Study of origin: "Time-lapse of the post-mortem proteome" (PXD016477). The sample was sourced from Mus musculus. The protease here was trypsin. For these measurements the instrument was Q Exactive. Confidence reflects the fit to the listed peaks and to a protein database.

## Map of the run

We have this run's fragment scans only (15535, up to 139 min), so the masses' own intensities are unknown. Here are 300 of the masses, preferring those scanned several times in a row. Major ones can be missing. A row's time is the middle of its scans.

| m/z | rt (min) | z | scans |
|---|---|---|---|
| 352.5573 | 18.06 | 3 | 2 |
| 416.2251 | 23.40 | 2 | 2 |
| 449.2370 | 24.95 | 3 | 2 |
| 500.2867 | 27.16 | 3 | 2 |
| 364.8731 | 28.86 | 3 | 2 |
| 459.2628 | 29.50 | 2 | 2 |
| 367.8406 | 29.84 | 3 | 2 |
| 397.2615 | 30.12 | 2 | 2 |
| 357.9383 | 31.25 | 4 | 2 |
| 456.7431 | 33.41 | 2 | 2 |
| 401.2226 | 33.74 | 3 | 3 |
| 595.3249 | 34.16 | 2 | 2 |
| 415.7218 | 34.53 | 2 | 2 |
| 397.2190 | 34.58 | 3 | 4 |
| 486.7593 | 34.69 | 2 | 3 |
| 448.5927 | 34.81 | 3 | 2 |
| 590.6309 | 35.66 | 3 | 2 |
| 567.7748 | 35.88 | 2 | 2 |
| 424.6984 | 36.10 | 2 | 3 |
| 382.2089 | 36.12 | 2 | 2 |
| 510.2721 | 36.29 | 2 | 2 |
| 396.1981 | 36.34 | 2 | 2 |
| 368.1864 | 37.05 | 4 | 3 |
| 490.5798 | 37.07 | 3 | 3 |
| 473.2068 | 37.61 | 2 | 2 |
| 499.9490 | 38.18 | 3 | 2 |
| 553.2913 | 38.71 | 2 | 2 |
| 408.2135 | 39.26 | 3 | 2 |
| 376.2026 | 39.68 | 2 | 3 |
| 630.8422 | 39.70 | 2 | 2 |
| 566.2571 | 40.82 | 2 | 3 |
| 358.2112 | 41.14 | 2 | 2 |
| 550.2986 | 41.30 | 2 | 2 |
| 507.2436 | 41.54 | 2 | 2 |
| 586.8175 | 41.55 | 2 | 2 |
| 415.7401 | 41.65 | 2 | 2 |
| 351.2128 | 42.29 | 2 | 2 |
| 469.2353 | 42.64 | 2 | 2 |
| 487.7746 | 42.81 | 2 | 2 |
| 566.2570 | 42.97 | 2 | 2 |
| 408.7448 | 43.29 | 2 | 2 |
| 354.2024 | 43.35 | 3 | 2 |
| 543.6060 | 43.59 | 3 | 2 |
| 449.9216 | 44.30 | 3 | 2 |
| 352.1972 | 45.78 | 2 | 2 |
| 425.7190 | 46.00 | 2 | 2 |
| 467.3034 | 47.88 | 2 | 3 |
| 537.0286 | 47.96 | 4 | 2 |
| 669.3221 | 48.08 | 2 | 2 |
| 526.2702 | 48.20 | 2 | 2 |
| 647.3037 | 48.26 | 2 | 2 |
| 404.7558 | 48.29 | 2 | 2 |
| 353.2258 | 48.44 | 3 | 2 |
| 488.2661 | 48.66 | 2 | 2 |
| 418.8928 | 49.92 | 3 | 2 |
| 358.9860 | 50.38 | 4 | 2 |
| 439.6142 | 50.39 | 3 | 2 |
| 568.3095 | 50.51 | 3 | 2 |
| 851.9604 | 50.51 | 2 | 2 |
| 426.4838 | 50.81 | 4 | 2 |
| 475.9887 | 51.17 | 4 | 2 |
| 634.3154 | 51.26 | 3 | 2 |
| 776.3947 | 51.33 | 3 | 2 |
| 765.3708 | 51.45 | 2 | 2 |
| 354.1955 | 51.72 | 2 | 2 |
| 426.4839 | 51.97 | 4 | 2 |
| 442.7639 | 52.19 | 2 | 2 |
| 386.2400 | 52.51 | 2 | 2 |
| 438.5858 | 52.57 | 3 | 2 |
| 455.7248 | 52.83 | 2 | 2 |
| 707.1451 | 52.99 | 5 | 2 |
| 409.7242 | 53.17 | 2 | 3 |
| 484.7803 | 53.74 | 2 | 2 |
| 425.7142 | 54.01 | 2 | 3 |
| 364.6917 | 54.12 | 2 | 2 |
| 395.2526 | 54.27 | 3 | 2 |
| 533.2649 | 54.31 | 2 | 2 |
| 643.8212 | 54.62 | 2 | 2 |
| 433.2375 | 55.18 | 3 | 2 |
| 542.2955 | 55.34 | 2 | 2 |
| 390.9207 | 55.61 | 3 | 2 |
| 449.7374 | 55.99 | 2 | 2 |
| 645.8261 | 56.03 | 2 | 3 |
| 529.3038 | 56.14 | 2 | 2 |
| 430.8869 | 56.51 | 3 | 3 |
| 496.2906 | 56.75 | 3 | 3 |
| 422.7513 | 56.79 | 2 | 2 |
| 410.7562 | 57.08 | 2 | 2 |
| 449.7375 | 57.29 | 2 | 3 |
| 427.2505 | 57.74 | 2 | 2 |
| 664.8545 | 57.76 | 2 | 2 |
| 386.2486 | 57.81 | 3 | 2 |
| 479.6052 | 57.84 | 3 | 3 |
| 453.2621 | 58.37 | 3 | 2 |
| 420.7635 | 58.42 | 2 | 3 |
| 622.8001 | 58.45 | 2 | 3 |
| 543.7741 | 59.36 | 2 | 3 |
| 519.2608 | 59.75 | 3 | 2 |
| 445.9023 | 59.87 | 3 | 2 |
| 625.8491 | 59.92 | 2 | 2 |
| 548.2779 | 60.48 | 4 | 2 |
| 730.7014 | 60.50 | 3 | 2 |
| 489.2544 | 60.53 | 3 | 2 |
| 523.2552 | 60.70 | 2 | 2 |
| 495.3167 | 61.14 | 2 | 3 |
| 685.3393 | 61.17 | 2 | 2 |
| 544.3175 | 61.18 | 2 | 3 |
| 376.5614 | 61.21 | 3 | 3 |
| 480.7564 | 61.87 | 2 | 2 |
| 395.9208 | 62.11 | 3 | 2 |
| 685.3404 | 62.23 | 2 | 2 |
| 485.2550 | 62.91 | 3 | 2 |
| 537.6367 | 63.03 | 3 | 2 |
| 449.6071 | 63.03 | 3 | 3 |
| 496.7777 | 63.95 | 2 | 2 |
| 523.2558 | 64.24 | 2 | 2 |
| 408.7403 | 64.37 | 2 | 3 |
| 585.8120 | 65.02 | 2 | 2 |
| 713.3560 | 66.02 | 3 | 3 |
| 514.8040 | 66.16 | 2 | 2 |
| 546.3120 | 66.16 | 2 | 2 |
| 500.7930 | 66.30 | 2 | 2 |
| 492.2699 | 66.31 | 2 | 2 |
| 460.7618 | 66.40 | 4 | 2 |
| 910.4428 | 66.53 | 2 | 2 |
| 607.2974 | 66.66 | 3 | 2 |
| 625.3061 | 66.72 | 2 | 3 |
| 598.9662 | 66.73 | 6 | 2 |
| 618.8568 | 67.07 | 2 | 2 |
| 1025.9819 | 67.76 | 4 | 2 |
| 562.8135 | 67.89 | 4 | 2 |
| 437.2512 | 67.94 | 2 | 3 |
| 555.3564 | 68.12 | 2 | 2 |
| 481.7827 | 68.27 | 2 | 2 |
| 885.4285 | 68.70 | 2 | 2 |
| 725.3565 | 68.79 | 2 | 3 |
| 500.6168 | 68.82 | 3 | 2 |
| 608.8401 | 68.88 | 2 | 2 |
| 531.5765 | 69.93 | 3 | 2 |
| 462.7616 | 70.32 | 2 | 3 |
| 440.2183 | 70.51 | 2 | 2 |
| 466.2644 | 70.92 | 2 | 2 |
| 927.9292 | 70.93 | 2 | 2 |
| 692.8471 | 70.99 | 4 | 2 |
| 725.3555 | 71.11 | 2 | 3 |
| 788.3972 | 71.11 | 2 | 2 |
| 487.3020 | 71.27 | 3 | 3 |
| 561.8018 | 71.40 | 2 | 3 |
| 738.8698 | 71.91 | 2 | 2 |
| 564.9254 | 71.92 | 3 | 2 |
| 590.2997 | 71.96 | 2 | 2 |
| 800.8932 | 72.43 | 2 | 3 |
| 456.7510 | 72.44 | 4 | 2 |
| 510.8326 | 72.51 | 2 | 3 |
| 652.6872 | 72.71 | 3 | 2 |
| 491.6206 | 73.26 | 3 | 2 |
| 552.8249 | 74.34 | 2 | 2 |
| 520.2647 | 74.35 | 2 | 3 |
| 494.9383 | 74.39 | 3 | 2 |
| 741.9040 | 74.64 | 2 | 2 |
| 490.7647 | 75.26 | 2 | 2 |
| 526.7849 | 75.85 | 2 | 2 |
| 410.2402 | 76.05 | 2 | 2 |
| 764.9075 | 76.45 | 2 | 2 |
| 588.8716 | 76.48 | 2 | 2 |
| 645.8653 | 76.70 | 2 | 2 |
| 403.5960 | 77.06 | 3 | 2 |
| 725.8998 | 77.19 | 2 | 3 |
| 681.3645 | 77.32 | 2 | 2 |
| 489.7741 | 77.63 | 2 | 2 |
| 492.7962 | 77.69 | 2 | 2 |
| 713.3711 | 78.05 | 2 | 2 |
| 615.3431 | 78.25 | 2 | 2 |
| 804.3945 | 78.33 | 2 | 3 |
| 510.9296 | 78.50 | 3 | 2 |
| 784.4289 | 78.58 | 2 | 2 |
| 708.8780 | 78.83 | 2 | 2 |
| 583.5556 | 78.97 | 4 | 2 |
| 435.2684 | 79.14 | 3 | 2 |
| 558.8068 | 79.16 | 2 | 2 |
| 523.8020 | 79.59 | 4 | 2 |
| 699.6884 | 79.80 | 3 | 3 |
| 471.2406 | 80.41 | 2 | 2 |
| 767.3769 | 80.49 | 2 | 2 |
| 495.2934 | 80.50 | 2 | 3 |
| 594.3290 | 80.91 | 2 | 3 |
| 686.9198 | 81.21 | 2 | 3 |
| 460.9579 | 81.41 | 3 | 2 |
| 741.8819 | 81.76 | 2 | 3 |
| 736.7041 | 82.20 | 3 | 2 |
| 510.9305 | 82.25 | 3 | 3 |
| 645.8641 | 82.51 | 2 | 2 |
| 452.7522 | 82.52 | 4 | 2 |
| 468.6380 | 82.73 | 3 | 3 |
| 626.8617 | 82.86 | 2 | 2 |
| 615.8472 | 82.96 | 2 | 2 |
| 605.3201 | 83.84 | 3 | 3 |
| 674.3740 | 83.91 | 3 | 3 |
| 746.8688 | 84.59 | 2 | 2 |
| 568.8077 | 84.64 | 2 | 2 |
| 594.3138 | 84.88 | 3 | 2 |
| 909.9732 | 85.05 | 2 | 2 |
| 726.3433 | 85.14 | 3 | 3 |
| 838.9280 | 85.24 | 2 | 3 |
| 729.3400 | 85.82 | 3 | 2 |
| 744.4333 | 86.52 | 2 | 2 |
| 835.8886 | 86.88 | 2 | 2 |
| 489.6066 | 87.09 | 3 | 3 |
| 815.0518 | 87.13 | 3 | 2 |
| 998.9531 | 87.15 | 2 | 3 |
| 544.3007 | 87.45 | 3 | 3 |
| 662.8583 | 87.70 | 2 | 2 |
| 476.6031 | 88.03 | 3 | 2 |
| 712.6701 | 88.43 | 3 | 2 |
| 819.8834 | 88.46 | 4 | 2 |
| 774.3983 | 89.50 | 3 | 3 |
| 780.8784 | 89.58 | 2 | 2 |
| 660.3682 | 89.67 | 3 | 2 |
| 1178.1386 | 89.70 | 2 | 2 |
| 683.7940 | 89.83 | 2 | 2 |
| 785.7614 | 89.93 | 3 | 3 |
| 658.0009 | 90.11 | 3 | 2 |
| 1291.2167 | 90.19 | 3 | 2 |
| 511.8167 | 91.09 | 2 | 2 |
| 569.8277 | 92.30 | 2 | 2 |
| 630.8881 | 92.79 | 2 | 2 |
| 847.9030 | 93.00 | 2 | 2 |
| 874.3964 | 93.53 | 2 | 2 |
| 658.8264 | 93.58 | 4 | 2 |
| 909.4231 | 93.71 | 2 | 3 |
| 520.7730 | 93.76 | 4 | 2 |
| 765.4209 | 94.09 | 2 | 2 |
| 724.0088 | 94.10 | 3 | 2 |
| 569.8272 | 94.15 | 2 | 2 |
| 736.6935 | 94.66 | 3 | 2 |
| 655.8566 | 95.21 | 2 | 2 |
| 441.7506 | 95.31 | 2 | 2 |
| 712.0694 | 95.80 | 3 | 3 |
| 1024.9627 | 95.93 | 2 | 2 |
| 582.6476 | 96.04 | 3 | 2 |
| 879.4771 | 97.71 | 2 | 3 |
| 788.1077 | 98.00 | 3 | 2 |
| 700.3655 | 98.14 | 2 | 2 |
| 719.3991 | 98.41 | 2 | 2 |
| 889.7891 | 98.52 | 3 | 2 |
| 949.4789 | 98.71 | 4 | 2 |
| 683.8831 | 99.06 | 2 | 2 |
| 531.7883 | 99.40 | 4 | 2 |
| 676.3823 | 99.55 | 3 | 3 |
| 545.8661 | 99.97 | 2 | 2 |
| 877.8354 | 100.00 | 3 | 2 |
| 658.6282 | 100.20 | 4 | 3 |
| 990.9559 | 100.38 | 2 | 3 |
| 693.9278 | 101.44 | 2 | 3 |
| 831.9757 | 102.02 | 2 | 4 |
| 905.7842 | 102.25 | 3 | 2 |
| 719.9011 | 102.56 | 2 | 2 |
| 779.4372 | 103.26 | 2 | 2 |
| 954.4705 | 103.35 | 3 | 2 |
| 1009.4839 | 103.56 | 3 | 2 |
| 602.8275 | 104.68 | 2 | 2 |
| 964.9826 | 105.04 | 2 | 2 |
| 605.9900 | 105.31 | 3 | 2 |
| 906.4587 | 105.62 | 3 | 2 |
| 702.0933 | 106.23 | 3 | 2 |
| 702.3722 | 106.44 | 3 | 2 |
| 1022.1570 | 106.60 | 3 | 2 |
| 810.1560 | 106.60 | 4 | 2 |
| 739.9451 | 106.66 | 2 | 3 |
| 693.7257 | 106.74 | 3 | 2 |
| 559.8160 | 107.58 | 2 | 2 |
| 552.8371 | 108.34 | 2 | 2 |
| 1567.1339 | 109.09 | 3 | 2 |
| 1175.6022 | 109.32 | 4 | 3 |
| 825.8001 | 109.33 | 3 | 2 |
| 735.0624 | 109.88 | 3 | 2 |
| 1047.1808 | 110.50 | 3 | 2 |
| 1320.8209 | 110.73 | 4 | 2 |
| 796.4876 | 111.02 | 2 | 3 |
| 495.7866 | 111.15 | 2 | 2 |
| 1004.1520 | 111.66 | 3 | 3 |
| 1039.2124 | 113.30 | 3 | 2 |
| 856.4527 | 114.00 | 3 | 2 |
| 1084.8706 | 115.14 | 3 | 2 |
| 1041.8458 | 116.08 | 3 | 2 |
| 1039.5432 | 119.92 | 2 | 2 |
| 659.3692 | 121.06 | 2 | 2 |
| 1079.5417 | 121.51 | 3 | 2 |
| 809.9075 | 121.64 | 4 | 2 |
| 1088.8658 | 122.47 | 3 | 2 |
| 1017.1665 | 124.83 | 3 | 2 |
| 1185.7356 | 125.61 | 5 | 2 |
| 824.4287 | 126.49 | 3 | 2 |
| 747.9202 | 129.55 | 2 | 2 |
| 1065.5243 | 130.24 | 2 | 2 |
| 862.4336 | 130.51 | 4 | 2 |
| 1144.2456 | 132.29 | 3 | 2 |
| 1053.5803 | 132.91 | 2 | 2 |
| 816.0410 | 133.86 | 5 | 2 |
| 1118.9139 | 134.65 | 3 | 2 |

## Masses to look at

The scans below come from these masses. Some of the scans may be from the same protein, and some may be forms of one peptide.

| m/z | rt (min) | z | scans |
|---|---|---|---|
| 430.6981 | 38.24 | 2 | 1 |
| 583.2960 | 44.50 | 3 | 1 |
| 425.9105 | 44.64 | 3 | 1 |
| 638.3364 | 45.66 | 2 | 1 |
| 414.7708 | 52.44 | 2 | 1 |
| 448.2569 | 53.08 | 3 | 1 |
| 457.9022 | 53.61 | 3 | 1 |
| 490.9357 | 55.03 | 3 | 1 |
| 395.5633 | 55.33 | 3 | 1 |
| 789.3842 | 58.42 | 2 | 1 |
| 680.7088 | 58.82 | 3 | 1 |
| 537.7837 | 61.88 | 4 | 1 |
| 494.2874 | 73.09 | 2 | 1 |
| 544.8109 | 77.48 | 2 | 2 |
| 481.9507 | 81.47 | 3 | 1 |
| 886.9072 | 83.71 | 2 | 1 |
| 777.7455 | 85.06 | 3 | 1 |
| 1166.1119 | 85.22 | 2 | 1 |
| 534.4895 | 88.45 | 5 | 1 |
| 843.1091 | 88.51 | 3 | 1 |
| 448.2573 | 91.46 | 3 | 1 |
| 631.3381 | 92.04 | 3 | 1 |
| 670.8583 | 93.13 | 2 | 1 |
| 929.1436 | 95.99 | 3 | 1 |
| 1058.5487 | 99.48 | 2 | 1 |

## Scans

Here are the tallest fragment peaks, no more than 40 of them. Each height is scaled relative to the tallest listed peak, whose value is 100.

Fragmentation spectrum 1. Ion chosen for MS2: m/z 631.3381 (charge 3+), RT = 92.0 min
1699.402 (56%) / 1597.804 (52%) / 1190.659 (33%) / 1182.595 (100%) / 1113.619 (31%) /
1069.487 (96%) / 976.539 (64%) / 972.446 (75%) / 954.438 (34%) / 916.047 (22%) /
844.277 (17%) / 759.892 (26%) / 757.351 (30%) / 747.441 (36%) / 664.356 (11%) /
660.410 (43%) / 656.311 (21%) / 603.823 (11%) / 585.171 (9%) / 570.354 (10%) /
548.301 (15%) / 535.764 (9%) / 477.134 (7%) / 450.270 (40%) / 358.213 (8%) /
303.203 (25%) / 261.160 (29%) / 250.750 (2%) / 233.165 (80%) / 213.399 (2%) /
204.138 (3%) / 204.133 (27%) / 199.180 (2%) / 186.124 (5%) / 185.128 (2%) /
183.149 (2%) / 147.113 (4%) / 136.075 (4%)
Interpretation: FIIFEEHTQSPIFVGK
ID confidence: 0.50
Close rivals: FIIFEEHTQSPLFVGK (0.50)
I/L variants: identical fragment masses.
Labelled peaks (first sequence):
| m/z | ion |
|---|---|
| 147.113 | y1 |
| 186.124 | y2-H2O |
| 204.133 | y2 |
| 233.165 | a2 |
| 261.160 | b2 |
| 303.203 | y3 |
| 358.213 | internal-PIF |
| 450.270 | y4 |
| 548.301 | y10-H2O(2+) |
| 660.410 | y6 |
| 747.441 | y7 |
| 759.892 | y13(2+) |
| 976.539 | y9 |
| 1113.619 | y10 |

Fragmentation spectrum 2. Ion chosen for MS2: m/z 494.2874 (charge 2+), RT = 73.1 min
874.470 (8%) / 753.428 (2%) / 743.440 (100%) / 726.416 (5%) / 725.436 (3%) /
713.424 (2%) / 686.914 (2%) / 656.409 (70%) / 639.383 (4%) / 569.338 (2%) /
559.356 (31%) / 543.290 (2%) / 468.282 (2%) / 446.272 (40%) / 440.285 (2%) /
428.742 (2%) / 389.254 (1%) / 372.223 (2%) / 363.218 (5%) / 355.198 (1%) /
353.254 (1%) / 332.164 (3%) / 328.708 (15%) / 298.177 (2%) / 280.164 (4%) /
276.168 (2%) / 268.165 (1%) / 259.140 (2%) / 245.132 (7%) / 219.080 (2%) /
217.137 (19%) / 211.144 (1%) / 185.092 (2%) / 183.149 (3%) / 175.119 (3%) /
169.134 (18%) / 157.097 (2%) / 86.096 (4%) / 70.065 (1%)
Interpretation: LMSPLGITR
ID confidence: 0.99
Labelled peaks:
| m/z | ion |
|---|---|
| 70.065 | Imm-P |
| 86.096 | Imm-L/I |
| 157.097 | internal-SP-CO |
| 175.119 | y1 |
| 183.149 | internal-PL-CO |
| 185.092 | internal-SP |
| 211.144 | internal-PL |
| 217.137 | a2 |
| 219.080 | internal-MS |
| 245.132 | b2 |
| 259.140 | y2-NH3 |
| 268.165 | internal-PLG |
| 276.168 | y2 |
| 280.164 | internal-SPL-H2O |
| 298.177 | internal-SPL |
| 328.708 | y6(2+) |
| 332.164 | b3 |
| 355.198 | internal-SPLG |
| 363.218 | y7-H2O(2+) |
| 372.223 | y7(2+) |
| 389.254 | y3 |
| 428.742 | y8-H2O(2+) |
| 446.272 | y4 |
| 559.356 | y5 |
| 639.383 | y6-NH3 |
| 656.409 | y6 |
| 725.436 | y7-H2O |
| 726.416 | y7-NH3 |
| 743.440 | y7 |

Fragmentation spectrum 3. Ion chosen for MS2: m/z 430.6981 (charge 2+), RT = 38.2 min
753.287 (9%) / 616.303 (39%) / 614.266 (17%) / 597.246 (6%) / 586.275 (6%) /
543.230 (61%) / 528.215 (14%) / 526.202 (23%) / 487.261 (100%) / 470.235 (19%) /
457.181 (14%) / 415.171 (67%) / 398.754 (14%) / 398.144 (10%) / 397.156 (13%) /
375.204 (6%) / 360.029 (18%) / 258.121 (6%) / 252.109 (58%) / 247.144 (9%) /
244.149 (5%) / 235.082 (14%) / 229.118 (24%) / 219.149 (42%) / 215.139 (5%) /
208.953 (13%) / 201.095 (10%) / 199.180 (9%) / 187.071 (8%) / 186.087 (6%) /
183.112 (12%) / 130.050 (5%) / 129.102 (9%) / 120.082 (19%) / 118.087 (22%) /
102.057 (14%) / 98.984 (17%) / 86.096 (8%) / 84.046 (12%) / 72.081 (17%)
Interpretation: NHYQAEV
ID confidence: 0.99
Labelled peaks:
| m/z | ion |
|---|---|
| 72.081 | Imm-V |
| 118.087 | y1 |
| 229.118 | y2-H2O |
| 235.082 | b2-NH3 |
| 252.109 | b2 |
| 397.156 | b3-H2O |
| 398.144 | b3-NH3 |
| 415.171 | b3 |
| 526.202 | b4-NH3 |
| 543.230 | b4 |
| 586.275 | a5 |
| 597.246 | b5-NH3 |
| 614.266 | b5 |

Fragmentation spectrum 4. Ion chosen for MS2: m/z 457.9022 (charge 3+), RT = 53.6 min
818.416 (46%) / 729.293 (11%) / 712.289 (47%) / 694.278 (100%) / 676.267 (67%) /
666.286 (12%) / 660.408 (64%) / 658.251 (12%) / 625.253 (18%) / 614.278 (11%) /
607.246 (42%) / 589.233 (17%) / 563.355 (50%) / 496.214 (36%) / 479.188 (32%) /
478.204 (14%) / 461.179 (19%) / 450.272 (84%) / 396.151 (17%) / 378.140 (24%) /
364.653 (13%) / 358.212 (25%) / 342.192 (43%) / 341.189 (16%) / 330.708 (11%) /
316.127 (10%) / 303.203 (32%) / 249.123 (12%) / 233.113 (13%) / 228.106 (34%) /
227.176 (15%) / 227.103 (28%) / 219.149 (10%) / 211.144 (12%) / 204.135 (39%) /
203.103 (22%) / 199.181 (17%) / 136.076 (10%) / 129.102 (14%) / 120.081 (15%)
Interpretation: EEHTQSPIFVGK
ID confidence: 0.50
Close rivals: EEHTQSPLFVGK (0.50)
I/L variants: identical fragment masses.
Labelled peaks (first sequence):
| m/z | ion |
|---|---|
| 120.081 | Imm-F |
| 129.102 | y1-H2O |
| 204.135 | y2 |
| 211.144 | internal-PI |
| 303.203 | y3 |
| 330.708 | y6(2+) |
| 358.212 | internal-PIF |
| 378.140 | b3-H2O |
| 396.151 | b3 |
| 450.272 | y4 |
| 479.188 | b4-H2O |
| 496.214 | internal-EHTQ |
| 563.355 | y5 |
| 607.246 | b5-H2O |
| 625.253 | b5 |
| 660.408 | y6 |
| 694.278 | b6-H2O |
| 712.289 | b6 |

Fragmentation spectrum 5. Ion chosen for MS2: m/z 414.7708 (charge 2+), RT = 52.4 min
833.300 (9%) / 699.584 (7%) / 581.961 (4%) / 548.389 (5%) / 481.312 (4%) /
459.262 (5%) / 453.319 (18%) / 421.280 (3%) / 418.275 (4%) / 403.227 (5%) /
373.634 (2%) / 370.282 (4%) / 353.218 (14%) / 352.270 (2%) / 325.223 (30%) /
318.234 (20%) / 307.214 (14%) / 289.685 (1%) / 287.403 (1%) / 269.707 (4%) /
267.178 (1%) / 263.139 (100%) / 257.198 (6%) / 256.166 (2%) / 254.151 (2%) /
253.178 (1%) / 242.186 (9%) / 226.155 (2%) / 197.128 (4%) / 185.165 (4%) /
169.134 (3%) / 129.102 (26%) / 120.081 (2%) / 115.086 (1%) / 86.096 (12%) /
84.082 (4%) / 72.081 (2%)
Interpretation: unidentified

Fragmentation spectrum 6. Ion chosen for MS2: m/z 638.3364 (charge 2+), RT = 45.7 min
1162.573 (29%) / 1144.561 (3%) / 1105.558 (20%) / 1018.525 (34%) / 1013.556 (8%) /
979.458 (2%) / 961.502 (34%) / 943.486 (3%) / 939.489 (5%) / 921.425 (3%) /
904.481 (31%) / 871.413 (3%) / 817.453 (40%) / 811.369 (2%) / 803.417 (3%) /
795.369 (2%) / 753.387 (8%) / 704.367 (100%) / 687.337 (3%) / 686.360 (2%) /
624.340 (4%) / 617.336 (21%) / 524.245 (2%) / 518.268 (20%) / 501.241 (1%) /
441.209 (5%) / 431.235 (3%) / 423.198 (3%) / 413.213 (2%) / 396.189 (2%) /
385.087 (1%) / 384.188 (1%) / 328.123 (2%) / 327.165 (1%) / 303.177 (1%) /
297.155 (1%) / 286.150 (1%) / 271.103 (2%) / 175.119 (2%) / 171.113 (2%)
Interpretation: LGSGGSISVSQQR
ID confidence: 0.99
Labelled peaks:
| m/z | ion |
|---|---|
| 171.113 | b2 |
| 175.119 | y1 |
| 286.150 | y2-NH3 |
| 297.155 | b4-H2O |
| 303.177 | y2 |
| 431.235 | y3 |
| 441.209 | b6-H2O |
| 501.241 | y4-NH3 |
| 518.268 | y4 |
| 617.336 | y5 |
| 686.360 | y6-H2O |
| 687.337 | y6-NH3 |
| 704.367 | y6 |
| 817.453 | y7 |
| 904.481 | y8 |
| 943.486 | y9-H2O |
| 961.502 | y9 |
| 1018.525 | y10 |
| 1105.558 | y11 |
| 1144.561 | y12-H2O |
| 1162.573 | y12 |

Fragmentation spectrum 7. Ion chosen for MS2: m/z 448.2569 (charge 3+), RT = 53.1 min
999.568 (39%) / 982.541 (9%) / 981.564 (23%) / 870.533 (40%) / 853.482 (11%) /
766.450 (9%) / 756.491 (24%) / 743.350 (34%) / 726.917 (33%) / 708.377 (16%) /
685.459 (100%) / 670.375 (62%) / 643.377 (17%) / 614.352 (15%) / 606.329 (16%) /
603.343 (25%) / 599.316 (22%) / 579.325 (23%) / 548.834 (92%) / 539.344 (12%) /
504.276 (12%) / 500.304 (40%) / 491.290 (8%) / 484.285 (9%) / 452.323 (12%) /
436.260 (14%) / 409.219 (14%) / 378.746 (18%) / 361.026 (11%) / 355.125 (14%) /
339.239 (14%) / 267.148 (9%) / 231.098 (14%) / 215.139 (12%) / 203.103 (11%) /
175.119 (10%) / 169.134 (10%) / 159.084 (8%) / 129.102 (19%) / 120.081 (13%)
Interpretation: ITEENAPLKLSK
ID confidence: 0.60
Close rivals: something else (0.40)
Labelled peaks:
| m/z | ion |
|---|---|
| 129.102 | y1-H2O |
| 215.139 | b2 |
| 339.239 | internal-PLK |
| 378.746 | y7(2+) |
| 452.323 | internal-PLKL |
| 491.290 | y9-H2O(2+) |
| 500.304 | y9(2+) |
| 606.329 | y11-H2O(2+) |
| 685.459 | y6 |
| 756.491 | y7 |
| 870.533 | y8 |
| 981.564 | y9-H2O |
| 982.541 | y9-NH3 |
| 999.568 | y9 |

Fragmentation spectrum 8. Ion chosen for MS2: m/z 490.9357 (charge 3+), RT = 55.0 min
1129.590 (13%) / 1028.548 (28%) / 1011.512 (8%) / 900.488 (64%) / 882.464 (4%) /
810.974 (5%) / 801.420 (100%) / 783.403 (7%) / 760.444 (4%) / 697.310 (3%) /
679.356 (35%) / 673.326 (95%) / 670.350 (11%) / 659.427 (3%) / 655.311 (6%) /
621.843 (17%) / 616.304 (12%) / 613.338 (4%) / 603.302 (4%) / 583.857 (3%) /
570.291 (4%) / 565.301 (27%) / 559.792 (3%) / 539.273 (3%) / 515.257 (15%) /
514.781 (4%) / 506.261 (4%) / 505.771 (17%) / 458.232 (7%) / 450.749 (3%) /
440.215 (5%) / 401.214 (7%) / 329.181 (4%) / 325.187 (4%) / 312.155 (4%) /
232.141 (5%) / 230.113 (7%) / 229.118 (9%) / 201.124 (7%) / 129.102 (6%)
Interpretation: IDLTQVKGTGPEGR
ID confidence: 0.99
Labelled peaks:
| m/z | ion |
|---|---|
| 201.124 | a2 |
| 229.118 | b2 |
| 230.113 | internal-TQ |
| 232.141 | y2 |
| 329.181 | internal-TQV |
| 401.214 | y8(2+) |
| 450.749 | y9(2+) |
| 458.232 | y4 |
| 505.771 | y10-H2O(2+) |
| 506.261 | y10-NH3(2+) |
| 514.781 | y10(2+) |
| 515.257 | y5 |
| 565.301 | y11(2+) |
| 616.304 | y6 |
| 621.843 | y12(2+) |
| 655.311 | y7-H2O |
| 670.350 | y13-H2O(2+) |
| 673.326 | y7 |
| 679.356 | y13(2+) |
| 783.403 | y8-H2O |
| 801.420 | y8 |
| 900.488 | y9 |
| 1011.512 | y10-NH3 |
| 1028.548 | y10 |
| 1129.590 | y11 |

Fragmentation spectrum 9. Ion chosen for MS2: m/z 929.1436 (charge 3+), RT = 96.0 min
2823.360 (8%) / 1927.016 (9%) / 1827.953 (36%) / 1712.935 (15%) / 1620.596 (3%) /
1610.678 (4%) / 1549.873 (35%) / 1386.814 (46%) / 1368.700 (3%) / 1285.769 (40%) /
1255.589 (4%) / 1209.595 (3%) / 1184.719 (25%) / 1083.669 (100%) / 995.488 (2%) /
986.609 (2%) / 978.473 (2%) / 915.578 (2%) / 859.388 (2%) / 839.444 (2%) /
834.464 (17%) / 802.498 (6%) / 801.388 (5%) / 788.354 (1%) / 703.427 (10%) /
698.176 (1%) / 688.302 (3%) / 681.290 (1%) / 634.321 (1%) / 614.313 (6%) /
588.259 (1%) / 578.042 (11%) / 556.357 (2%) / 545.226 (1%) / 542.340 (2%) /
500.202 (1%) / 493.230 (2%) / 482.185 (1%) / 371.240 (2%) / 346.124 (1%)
Interpretation: ATTEDAQAAVDYYTTTPALVFGKPVR
ID confidence: 0.99
Labelled peaks:
| m/z | ion |
|---|---|
| 346.124 | internal-TED |
| 371.240 | y3 |
| 500.202 | b5-H2O |
| 542.340 | y10(2+) |
| 556.357 | y5 |
| 703.427 | y6 |
| 788.354 | b8 |
| 802.498 | y7 |
| 859.388 | b9 |
| 915.578 | y8 |
| 986.609 | y9 |
| 1083.669 | y10 |
| 1184.719 | y11 |
| 1285.769 | y12 |
| 1386.814 | y13 |
| 1549.873 | y14 |
| 1712.935 | y15 |
| 1827.953 | y16 |
| 1927.016 | y17 |

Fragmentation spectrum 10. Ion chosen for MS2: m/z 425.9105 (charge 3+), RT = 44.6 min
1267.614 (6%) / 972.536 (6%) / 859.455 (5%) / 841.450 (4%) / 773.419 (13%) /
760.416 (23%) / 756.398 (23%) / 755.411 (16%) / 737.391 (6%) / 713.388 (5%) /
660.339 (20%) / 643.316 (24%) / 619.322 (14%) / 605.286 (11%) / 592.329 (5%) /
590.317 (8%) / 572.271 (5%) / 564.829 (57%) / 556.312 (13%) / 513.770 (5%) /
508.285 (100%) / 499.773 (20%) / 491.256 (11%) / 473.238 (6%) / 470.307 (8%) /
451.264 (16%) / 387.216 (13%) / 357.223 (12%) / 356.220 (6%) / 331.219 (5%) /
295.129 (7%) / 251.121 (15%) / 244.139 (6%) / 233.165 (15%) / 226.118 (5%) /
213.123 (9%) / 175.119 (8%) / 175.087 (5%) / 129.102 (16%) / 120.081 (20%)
Interpretation: FLNKLAEERR
ID confidence: 0.99
Labelled peaks:
| m/z | ion |
|---|---|
| 120.081 | Imm-F |
| 175.119 | y1 |
| 233.165 | a2 |
| 331.219 | y2 |
| 387.216 | y6(2+) |
| 451.264 | y7(2+) |
| 499.773 | y8-NH3(2+) |
| 508.285 | y8(2+) |
| 556.312 | y9-NH3(2+) |
| 564.829 | y9(2+) |
| 643.316 | y5-NH3 |
| 660.339 | y5 |
| 755.411 | y6-H2O |
| 756.398 | y6-NH3 |
| 773.419 | y6 |

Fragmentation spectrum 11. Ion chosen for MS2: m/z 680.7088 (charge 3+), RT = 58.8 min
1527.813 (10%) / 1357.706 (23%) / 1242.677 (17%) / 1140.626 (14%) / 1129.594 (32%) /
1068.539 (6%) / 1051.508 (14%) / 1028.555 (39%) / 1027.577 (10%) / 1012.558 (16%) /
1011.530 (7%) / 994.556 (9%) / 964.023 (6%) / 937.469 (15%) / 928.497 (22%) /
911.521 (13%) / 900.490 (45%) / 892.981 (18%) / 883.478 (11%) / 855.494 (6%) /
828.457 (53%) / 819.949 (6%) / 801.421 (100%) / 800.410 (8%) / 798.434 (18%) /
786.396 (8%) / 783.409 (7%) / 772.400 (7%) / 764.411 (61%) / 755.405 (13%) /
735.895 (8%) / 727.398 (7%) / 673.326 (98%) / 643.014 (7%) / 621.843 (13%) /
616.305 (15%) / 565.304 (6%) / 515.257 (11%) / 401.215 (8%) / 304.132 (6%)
Compared with scan 8, the neutral mass is about 569.32 Da heavier. Shared peaks include that scan's y7, y8, y8(2+), y9, y10, y11, y11(2+) and y12(2+). Moved by the same mass, divided by the ion's charge: scan 8's b2 to 798.434 (b8 here), y13(2+) to 964.023 (y19(2+) here).
Interpretation: LAAEKGIDLTQVKGTGPEGR
ID confidence: 0.99
Labelled peaks:
| m/z | ion |
|---|---|
| 401.215 | y8(2+) |
| 515.257 | y5 |
| 565.304 | y11(2+) |
| 616.305 | y6 |
| 621.843 | y12(2+) |
| 643.014 | y19(3+) |
| 673.326 | y7 |
| 735.895 | y14(2+) |
| 755.405 | y15-H2O(2+) |
| 764.411 | y15(2+) |
| 783.409 | y8-H2O |
| 798.434 | b8 |
| 801.421 | y8 |
| 819.949 | y16-NH3(2+) |
| 828.457 | y16(2+) |
| 892.981 | y17(2+) |
| 900.490 | y9 |
| 911.521 | b9 |
| 928.497 | y18(2+) |
| 964.023 | y19(2+) |
| 994.556 | b10-H2O |
| 1011.530 | y10-NH3 |
| 1012.558 | b10 |
| 1028.555 | y10 |
| 1129.594 | y11 |
| 1140.626 | b11 |
| 1242.677 | y12 |
| 1357.706 | y13 |
| 1527.813 | y15 |

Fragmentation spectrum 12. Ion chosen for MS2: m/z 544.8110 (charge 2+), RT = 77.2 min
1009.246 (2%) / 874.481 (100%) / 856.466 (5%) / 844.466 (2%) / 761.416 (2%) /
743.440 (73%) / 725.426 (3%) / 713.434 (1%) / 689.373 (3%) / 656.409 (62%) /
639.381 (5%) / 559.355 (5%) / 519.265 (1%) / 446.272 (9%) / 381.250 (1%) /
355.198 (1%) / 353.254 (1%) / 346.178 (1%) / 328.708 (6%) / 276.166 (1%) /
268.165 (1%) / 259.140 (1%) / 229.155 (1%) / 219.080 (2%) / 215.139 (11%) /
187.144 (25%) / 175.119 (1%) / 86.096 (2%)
Relative to scan 2, the neutral mass is about 101.05 Da heavier. Shared peaks include scan 2's y1, y2, y4, y5, y6, y6(2+) and y7. Moved by the same mass: that scan's b2 to 346.178 (b3 here).
Interpretation: TLMSPLGITR
ID confidence: 0.99
Labelled peaks:
| m/z | ion |
|---|---|
| 86.096 | Imm-L/I |
| 175.119 | y1 |
| 187.144 | a2 |
| 215.139 | b2 |
| 219.080 | internal-MS |
| 259.140 | y2-NH3 |
| 268.165 | internal-PLG |
| 276.166 | y2 |
| 328.708 | y6(2+) |
| 346.178 | b3 |
| 355.198 | internal-SPLG |
| 381.250 | internal-PLGI |
| 446.272 | y4 |
| 559.355 | y5 |
| 639.381 | y6-NH3 |
| 656.409 | y6 |
| 725.426 | y7-H2O |
| 743.440 | y7 |
| 856.466 | y8-H2O |
| 874.481 | y8 |

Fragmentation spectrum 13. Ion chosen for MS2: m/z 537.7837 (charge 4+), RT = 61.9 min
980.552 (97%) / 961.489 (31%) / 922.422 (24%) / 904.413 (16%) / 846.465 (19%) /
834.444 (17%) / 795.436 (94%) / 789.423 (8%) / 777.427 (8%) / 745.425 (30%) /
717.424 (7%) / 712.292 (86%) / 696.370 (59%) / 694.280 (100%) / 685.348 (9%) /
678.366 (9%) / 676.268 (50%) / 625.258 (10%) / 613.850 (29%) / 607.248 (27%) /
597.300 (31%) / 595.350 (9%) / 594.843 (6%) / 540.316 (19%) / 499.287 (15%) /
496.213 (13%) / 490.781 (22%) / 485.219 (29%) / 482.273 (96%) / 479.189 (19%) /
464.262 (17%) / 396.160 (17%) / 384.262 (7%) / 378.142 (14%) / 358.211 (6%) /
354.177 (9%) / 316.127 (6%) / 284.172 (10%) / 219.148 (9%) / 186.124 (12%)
Interpretation: EEHTQSPIFVGKVVDPTHK
ID confidence: 0.50
Close rivals: EEHTQSPLFVGKVVDPTHK (0.50)
I/L variants: identical fragment masses.
Labelled peaks (first sequence):
| m/z | ion |
|---|---|
| 186.124 | internal-GK |
| 284.172 | y2 |
| 358.211 | internal-PIF |
| 378.142 | b3-H2O |
| 384.262 | internal-VGKV |
| 464.262 | y4-H2O |
| 479.189 | b4-H2O |
| 482.273 | y4 |
| 490.781 | y9(2+) |
| 496.213 | internal-EHTQ |
| 540.316 | y10(2+) |
| 597.300 | y5 |
| 607.248 | b5-H2O |
| 613.850 | y11(2+) |
| 625.258 | b5 |
| 694.280 | b6-H2O |
| 696.370 | y6 |
| 712.292 | b6 |
| 777.427 | y7-H2O |
| 795.436 | y7 |
| 904.413 | b8-H2O |
| 922.422 | b8 |
| 980.552 | y9 |

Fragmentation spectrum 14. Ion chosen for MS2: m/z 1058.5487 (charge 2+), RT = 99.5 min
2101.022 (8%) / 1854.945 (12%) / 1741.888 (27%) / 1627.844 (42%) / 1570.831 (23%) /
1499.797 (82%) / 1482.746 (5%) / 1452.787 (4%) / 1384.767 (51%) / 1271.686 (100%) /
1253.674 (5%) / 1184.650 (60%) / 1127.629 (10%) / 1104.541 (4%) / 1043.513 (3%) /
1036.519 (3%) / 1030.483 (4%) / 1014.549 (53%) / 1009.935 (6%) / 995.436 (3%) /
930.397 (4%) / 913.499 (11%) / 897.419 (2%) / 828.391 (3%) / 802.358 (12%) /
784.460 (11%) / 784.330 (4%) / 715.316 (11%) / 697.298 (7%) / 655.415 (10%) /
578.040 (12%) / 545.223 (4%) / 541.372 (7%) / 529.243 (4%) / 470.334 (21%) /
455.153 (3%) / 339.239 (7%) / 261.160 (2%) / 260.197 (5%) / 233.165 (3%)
Interpretation: IFNNGADLSGITEENAPLKL
ID confidence: 0.99
Labelled peaks:
| m/z | ion |
|---|---|
| 233.165 | a2 |
| 260.197 | y2 |
| 261.160 | b2 |
| 339.239 | internal-PLK |
| 470.334 | y4 |
| 529.243 | b5-NH3 |
| 541.372 | y5 |
| 655.415 | y6 |
| 784.460 | y7 |
| 828.391 | b8-NH3 |
| 913.499 | y8 |
| 1014.549 | y9 |
| 1127.629 | y10 |
| 1184.650 | y11 |
| 1253.674 | y12-H2O |
| 1271.686 | y12 |
| 1384.767 | y13 |
| 1499.797 | y14 |
| 1570.831 | y15 |
| 1627.844 | y16 |
| 1741.888 | y17 |

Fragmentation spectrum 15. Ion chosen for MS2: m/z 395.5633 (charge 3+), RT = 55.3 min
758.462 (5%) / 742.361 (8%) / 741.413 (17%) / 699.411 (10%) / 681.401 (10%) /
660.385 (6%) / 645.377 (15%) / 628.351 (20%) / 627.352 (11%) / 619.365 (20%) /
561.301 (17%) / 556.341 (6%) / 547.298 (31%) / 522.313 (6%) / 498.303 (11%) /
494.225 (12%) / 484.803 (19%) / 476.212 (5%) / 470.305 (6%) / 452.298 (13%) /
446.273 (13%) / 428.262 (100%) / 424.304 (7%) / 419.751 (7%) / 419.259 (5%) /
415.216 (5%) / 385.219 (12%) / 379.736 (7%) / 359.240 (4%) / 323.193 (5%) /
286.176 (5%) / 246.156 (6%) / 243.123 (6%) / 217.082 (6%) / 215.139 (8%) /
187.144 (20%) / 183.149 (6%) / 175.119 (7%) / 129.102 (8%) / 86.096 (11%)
Interpretation: TDIPISNIRR
ID confidence: 0.99
Labelled peaks:
| m/z | ion |
|---|---|
| 86.096 | Imm-L/I |
| 175.119 | y1 |
| 217.082 | b2 |
| 323.193 | y5(2+) |
| 379.736 | y6(2+) |
| 419.259 | y7-H2O(2+) |
| 419.751 | y7-NH3(2+) |
| 428.262 | y7(2+) |
| 484.803 | y8(2+) |
| 628.351 | y5-NH3 |
| 645.377 | y5 |
| 681.401 | internal-PISNIR |
| 758.462 | y6 |

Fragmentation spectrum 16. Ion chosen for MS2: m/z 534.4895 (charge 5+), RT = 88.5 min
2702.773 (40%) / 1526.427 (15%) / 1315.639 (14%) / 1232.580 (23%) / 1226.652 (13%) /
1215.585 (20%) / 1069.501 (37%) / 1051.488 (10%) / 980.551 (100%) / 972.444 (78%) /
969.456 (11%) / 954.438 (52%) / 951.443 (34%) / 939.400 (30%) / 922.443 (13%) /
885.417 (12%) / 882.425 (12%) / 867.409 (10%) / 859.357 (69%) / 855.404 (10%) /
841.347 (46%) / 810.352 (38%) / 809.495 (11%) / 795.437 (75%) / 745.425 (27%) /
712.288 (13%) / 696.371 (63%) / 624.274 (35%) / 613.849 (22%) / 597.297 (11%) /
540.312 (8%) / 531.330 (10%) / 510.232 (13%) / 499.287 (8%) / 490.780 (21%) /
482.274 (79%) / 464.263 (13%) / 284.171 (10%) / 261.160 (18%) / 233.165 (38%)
Interpretation: FIIFEEHTQSPIFVGKVVDPTHK
ID confidence: 0.45
Close rivals: FIIFEEHTQSPLFVGKVVDPTHK (0.45)
I/L variants: identical fragment masses.
Labelled peaks (first sequence):
| m/z | ion |
|---|---|
| 233.165 | a2 |
| 261.160 | b2 |
| 284.171 | y2 |
| 464.263 | y4-H2O |
| 482.274 | y4 |
| 490.780 | y9(2+) |
| 540.312 | y10(2+) |
| 597.297 | y5 |
| 613.849 | y11(2+) |
| 696.371 | y6 |
| 795.437 | y7 |
| 980.551 | y9 |

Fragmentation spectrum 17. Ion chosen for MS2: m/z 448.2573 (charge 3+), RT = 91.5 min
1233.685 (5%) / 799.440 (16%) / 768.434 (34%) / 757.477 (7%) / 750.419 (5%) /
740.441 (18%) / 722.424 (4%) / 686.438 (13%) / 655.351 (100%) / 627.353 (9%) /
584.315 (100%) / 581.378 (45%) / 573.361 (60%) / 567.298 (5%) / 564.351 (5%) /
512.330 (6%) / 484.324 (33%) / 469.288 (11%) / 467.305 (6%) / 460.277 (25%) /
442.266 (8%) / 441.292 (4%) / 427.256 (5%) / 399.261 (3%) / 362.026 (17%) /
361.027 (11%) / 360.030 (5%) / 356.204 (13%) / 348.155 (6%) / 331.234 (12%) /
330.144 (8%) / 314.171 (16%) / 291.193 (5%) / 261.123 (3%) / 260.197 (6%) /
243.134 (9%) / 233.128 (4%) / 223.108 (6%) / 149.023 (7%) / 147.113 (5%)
Interpretation: LAVPYSMPPIVR
ID confidence: 0.85
Close rivals: something else (0.15)
Labelled peaks:
| m/z | ion |
|---|---|
| 291.193 | y5(2+) |
| 467.305 | y4-NH3 |
| 484.324 | y4 |
| 564.351 | y5-NH3 |
| 581.378 | y5 |
| 799.440 | y7 |

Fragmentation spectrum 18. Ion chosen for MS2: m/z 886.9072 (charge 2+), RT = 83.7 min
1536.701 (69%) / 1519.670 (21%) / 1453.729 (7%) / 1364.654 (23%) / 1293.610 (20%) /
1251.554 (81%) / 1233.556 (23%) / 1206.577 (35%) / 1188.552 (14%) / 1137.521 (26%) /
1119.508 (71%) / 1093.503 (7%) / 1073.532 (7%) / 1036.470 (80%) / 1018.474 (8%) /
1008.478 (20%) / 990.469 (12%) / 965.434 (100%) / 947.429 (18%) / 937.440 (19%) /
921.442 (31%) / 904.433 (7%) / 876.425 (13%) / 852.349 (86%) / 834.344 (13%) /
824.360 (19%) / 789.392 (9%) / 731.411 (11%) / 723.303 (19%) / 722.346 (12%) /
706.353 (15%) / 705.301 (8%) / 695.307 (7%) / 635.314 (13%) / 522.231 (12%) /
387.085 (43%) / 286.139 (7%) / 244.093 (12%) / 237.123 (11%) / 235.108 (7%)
Interpretation: DQSPASHEIATNLGDFA
ID confidence: 0.99
Labelled peaks:
| m/z | ion |
|---|---|
| 237.123 | y2 |
| 244.093 | b2 |
| 286.139 | internal-LGD |
| 522.231 | internal-PASHE |
| 635.314 | internal-PASHEI |
| 695.307 | a7 |
| 705.301 | b7-H2O |
| 723.303 | b7 |
| 834.344 | b8-H2O |
| 852.349 | b8 |
| 904.433 | y9-NH3 |
| 937.440 | a9 |
| 947.429 | b9-H2O |
| 965.434 | b9 |
| 1008.478 | a10 |
| 1036.470 | b10 |
| 1119.508 | b11-H2O |
| 1137.521 | b11 |
| 1233.556 | b12-H2O |
| 1251.554 | b12 |
| 1364.654 | b13 |
| 1519.670 | b15-NH3 |
| 1536.701 | b15 |

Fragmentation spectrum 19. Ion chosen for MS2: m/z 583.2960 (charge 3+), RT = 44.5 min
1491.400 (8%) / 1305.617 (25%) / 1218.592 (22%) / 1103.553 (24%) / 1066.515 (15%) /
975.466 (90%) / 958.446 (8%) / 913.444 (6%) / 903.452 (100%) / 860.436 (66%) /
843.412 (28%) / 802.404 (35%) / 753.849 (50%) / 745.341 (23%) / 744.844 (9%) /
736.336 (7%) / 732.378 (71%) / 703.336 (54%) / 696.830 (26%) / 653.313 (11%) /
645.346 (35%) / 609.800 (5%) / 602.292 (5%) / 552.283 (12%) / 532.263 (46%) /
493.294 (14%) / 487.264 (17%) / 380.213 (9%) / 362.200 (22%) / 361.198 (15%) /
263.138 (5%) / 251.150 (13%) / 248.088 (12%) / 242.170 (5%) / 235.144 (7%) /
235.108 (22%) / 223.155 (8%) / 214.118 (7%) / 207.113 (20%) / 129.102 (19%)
Interpretation: LKNSSDKDQSLGNWR
ID confidence: 0.99
Labelled peaks:
| m/z | ion |
|---|---|
| 361.198 | y2 |
| 532.263 | y4 |
| 552.283 | y9(2+) |
| 609.800 | y10(2+) |
| 645.346 | y5 |
| 653.313 | y11(2+) |
| 696.830 | y12(2+) |
| 732.378 | y6 |
| 744.844 | y13-H2O(2+) |
| 745.341 | y13-NH3(2+) |
| 753.849 | y13(2+) |
| 843.412 | y7-NH3 |
| 860.436 | y7 |
| 958.446 | y8-NH3 |
| 975.466 | y8 |
| 1218.592 | y10 |
| 1305.617 | y11 |

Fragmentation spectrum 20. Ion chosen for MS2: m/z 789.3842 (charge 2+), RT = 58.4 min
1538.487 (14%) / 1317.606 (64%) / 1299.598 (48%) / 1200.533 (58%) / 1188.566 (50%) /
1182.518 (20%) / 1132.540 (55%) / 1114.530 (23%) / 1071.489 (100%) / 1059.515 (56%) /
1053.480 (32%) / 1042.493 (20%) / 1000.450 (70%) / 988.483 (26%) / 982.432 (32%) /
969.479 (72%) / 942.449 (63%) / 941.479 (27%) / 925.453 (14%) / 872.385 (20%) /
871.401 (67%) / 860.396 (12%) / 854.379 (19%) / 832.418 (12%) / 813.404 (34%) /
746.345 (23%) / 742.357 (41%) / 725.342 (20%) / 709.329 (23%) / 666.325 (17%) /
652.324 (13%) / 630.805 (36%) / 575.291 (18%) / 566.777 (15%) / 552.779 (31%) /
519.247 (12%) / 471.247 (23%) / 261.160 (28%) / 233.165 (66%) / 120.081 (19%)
Interpretation: FLEEAKNHYQAEV
ID confidence: 0.99
Labelled peaks:
| m/z | ion |
|---|---|
| 120.081 | Imm-F |
| 233.165 | a2 |
| 261.160 | b2 |
| 519.247 | b4 |
| 566.777 | b9(2+) |
| 630.805 | b10(2+) |
| 666.325 | b11(2+) |
| 746.345 | y6 |
| 832.418 | b7 |
| 860.396 | y7 |
| 941.479 | a8 |
| 969.479 | b8 |
| 988.483 | y8 |
| 1042.493 | y9-NH3 |
| 1059.515 | y9 |
| 1114.530 | b9-H2O |
| 1132.540 | b9 |
| 1188.566 | y10 |
| 1299.598 | y11-H2O |
| 1317.606 | y11 |

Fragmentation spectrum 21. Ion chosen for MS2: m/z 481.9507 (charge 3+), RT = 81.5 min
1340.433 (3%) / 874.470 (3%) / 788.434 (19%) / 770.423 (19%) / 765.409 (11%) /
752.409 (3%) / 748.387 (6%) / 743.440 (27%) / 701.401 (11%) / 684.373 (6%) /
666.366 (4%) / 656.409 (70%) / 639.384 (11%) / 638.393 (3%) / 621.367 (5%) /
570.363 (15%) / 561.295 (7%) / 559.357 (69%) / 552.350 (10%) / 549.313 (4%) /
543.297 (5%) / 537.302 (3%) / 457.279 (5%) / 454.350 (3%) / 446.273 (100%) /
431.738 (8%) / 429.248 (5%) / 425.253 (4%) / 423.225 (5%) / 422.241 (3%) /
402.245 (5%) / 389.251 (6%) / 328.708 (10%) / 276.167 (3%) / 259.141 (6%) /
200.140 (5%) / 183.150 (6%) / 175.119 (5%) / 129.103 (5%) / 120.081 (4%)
Against scan 12, this peptide measures about 355.22 Da heavier. Recurring here: scan 12's y1, y2, y4, y5, y6, y6(2+) and y7. Moved by the same mass: scan 12's b2 to 570.363 (b5 here), b3 to 701.401 (b6 here).
Interpretation: NLKTLMSPLGITR
ID confidence: 0.99
Labelled peaks:
| m/z | ion |
|---|---|
| 175.119 | y1 |
| 200.140 | a2 |
| 259.141 | y2-NH3 |
| 276.167 | y2 |
| 328.708 | y6(2+) |
| 389.251 | y3 |
| 429.248 | y4-NH3 |
| 446.273 | y4 |
| 457.279 | b4 |
| 552.350 | b5-H2O |
| 559.357 | y5 |
| 570.363 | b5 |
| 638.393 | y6-H2O |
| 639.384 | y6-NH3 |
| 656.409 | y6 |
| 684.373 | b6-NH3 |
| 701.401 | b6 |
| 743.440 | y7 |
| 770.423 | b7-H2O |
| 788.434 | b7 |

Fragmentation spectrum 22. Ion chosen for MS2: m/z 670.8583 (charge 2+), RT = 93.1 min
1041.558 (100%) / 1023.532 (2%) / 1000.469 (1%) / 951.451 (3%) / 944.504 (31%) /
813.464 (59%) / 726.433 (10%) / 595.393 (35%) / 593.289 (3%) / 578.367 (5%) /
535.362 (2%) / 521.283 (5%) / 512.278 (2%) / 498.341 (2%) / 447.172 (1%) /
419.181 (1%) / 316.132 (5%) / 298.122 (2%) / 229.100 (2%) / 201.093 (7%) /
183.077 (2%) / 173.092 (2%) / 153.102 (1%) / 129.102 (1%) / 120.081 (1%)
Interpretation: EAVPMSMPPILR
ID confidence: 0.99
Labelled peaks:
| m/z | ion |
|---|---|
| 173.092 | a2 |
| 183.077 | b2-H2O |
| 229.100 | internal-PM |
| 298.122 | internal-PMS-H2O |
| 316.132 | internal-PMS |
| 447.172 | internal-PMSM |
| 498.341 | y4 |
| 512.278 | y9-H2O(2+) |
| 521.283 | y9(2+) |
| 578.367 | y5-NH3 |
| 595.393 | y5 |
| 726.433 | y6 |
| 813.464 | y7 |
| 944.504 | y8 |
| 1041.558 | y9 |

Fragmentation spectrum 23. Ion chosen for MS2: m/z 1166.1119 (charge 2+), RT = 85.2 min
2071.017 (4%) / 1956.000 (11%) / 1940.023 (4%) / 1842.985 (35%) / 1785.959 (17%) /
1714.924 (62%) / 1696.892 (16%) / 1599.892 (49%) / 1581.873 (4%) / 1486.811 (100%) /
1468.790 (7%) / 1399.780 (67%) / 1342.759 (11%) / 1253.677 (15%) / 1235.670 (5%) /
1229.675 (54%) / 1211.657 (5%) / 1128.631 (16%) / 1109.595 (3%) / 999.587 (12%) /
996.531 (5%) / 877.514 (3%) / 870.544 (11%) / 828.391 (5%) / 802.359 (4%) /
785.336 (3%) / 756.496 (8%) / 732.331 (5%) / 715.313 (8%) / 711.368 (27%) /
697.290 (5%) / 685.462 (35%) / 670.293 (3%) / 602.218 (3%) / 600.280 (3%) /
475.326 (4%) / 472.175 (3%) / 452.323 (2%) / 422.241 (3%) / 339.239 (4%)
Against scan 14, the neutral mass is about 215.13 Da heavier. Shifted by that mass: scan 14's y2 to 475.326 (y4 here), y4 to 685.462 (y6 here), y5 to 756.496 (y7 here), y6 to 870.544 (y8 here), y7 to 999.587 (y9 here).
Interpretation: IFNNGADLSGITEENAPLKLSK
ID confidence: 0.99
Labelled peaks:
| m/z | ion |
|---|---|
| 339.239 | internal-PLK |
| 452.323 | internal-PLKL |
| 475.326 | y4 |
| 600.280 | b6-NH3 |
| 685.462 | y6 |
| 732.331 | b7 |
| 756.496 | y7 |
| 828.391 | b8-NH3 |
| 870.544 | y8 |
| 999.587 | y9 |
| 1128.631 | y10 |
| 1211.657 | y11-H2O |
| 1229.675 | y11 |
| 1342.759 | y12 |
| 1399.780 | y13 |
| 1468.790 | y14-H2O |
| 1486.811 | y14 |
| 1581.873 | y15-H2O |
| 1599.892 | y15 |
| 1714.924 | y16 |
| 1785.959 | y17 |
| 1842.985 | y18 |

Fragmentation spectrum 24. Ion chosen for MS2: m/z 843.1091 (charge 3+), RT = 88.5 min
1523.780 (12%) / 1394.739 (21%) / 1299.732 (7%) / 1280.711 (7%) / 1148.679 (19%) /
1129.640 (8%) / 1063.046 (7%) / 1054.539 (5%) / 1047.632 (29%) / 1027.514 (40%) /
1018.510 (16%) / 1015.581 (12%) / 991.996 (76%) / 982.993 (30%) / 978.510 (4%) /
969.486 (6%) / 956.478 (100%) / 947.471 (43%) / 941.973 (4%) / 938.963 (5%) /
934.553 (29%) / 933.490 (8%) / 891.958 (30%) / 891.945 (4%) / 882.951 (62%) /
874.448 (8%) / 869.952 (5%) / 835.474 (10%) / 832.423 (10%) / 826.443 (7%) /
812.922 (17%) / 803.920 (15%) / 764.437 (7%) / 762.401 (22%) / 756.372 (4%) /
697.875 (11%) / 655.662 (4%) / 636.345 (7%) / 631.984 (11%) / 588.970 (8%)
Interpretation: LSQAVHKAVLTMDETGTEAAAATVL
ID confidence: 0.99
Labelled peaks:
| m/z | ion |
|---|---|
| 636.345 | b6 |
| 697.875 | b13(2+) |
| 762.401 | b14(2+) |
| 764.437 | b7 |
| 803.920 | b15-H2O(2+) |
| 812.922 | b15(2+) |
| 832.423 | b16-H2O(2+) |
| 835.474 | b8 |
| 882.951 | b17-H2O(2+) |
| 891.958 | b17(2+) |
| 934.553 | b9 |
| 947.471 | b18-H2O(2+) |
| 956.478 | b18(2+) |
| 982.993 | b19-H2O(2+) |
| 991.996 | b19(2+) |
| 1018.510 | b20-H2O(2+) |
| 1027.514 | b20(2+) |
| 1047.632 | b10 |
| 1063.046 | b21(2+) |
| 1148.679 | b11 |
| 1394.739 | b13 |
| 1523.780 | b14 |

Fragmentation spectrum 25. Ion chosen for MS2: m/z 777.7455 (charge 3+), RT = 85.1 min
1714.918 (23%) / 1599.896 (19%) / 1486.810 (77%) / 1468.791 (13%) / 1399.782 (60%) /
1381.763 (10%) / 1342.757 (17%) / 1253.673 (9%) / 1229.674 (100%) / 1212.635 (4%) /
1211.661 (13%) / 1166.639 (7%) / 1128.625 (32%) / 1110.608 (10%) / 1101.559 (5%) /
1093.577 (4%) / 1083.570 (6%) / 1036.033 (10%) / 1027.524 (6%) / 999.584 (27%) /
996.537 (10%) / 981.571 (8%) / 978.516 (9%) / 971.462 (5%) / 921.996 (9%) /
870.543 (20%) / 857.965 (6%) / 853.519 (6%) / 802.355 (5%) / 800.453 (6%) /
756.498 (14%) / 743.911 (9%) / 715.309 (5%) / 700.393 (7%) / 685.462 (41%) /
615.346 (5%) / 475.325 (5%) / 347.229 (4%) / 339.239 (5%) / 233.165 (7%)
The same neutral mass as scan 23, at another charge and at about the same time. The peaks in common include that scan's y9, y10, y11, y12, y13, y14, y15 and y16.
Interpretation: IFNNGADLSGITEENAPLKLSK
ID confidence: 0.99
Labelled peaks:
| m/z | ion |
|---|---|
| 233.165 | a2 |
| 339.239 | internal-PLK |
| 347.229 | y3 |
| 475.325 | y4 |
| 615.346 | y11(2+) |
| 685.462 | y6 |
| 700.393 | y13(2+) |
| 715.309 | b7-NH3 |
| 743.911 | y14(2+) |
| 756.498 | y7 |
| 800.453 | y15(2+) |
| 853.519 | y8-NH3 |
| 857.965 | y16(2+) |
| 870.543 | y8 |
| 921.996 | y18(2+) |
| 971.462 | b10-H2O |
| 981.571 | y9-H2O |
| 999.584 | y9 |
| 1027.524 | y20-NH3(2+) |
| 1036.033 | y20(2+) |
| 1110.608 | y10-H2O |
| 1128.625 | y10 |
| 1211.661 | y11-H2O |
| 1229.674 | y11 |
| 1342.757 | y12 |
| 1381.763 | y13-H2O |
| 1399.782 | y13 |
| 1468.791 | y14-H2O |
| 1486.810 | y14 |
| 1599.896 | y15 |
| 1714.918 | y16 |

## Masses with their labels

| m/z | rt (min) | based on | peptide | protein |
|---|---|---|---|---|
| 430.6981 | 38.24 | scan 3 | NHYQAEV | Serpina1b (or a close relative) |
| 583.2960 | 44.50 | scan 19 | LKNSSDKDQSLGNWR | Lmnb2 |
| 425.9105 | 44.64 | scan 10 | FLNKLAEERR | Matr3 |
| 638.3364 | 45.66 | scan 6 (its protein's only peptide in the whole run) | LGSGGSISVSQQR | Krt76 (or a close relative), a contaminant (rests on one peptide) |
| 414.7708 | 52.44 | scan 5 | unlabelled | - |
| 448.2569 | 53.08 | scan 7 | ITEENAPLKLSK (uncertain) | Serpina1b (or a close relative), if the peptide is right |
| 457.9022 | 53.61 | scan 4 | EEHTQSPIFVGK (I or L uncertain) | Serpina1b (or a close relative) |
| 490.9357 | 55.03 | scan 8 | IDLTQVKGTGPEGR | Dlat |
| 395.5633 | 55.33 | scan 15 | TDIPISNIRR | Dlat |
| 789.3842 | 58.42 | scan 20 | FLEEAKNHYQAEV | Serpina1b (or a close relative) |
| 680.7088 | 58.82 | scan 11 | LAAEKGIDLTQVKGTGPEGR | Dlat |
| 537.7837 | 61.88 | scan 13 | EEHTQSPIFVGKVVDPTHK (I or L uncertain) | Serpina1b (or a close relative) |
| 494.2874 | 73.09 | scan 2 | LMSPLGITR | Serpina1b (or a close relative) |
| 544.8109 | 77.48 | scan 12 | TLMSPLGITR | Serpina1b (or a close relative) |
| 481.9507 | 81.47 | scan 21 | NLKTLMSPLGITR | Serpina1b (or a close relative) |
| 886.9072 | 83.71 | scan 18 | DQSPASHEIATNLGDFA | Serpina1b (or a close relative) |
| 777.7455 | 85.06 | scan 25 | IFNNGADLSGITEENAPLKLSK | Serpina1b (or a close relative) |
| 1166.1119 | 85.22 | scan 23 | IFNNGADLSGITEENAPLKLSK | Serpina1b (or a close relative) |
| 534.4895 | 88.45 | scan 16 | FIIFEEHTQSPIFVGKVVDPTHK (I or L uncertain) | Serpina1b (or a close relative) |
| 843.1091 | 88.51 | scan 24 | LSQAVHKAVLTMDETGTEAAAATVL | a variant or close relative of Serpina1b |
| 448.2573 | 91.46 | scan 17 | LAVPYSMPPIVR | a variant or close relative of Serpina1b |
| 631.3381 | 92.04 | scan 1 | FIIFEEHTQSPIFVGK (I or L uncertain) | Serpina1b (or a close relative) |
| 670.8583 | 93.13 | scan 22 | EAVPMSMPPILR | Serpina1b |
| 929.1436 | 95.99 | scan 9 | ATTEDAQAAVDYYTTTPALVFGKPVR | Matr3 |
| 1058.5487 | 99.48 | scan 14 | IFNNGADLSGITEENAPLKL | Serpina1b (or a close relative) |

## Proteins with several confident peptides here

- Scans 1, 2, 3, 4, 12, 13, 14, 16, 17, 18, 20, 21, 22, 23, 24 and 25: 15 peptides of Alpha-1-antitrypsin 1-2 (Serpina1b, P22599) or of its close relatives. Scan 7 may belong here too.
- Scans 8, 11 and 15: 3 peptides of Dihydrolipoyllysine-residue acetyltransferase component of pyruvate dehydrogenase complex, mitochondrial (Dlat, Q8BMF4). These scans cover residues 359-378 and 416-425 of its 642 residues.
- Scans 9 and 10: 2 peptides of Matrin-3 (Matr3, Q8K310). These scans cover residues 442-467 and 832-841 of its 846 residues.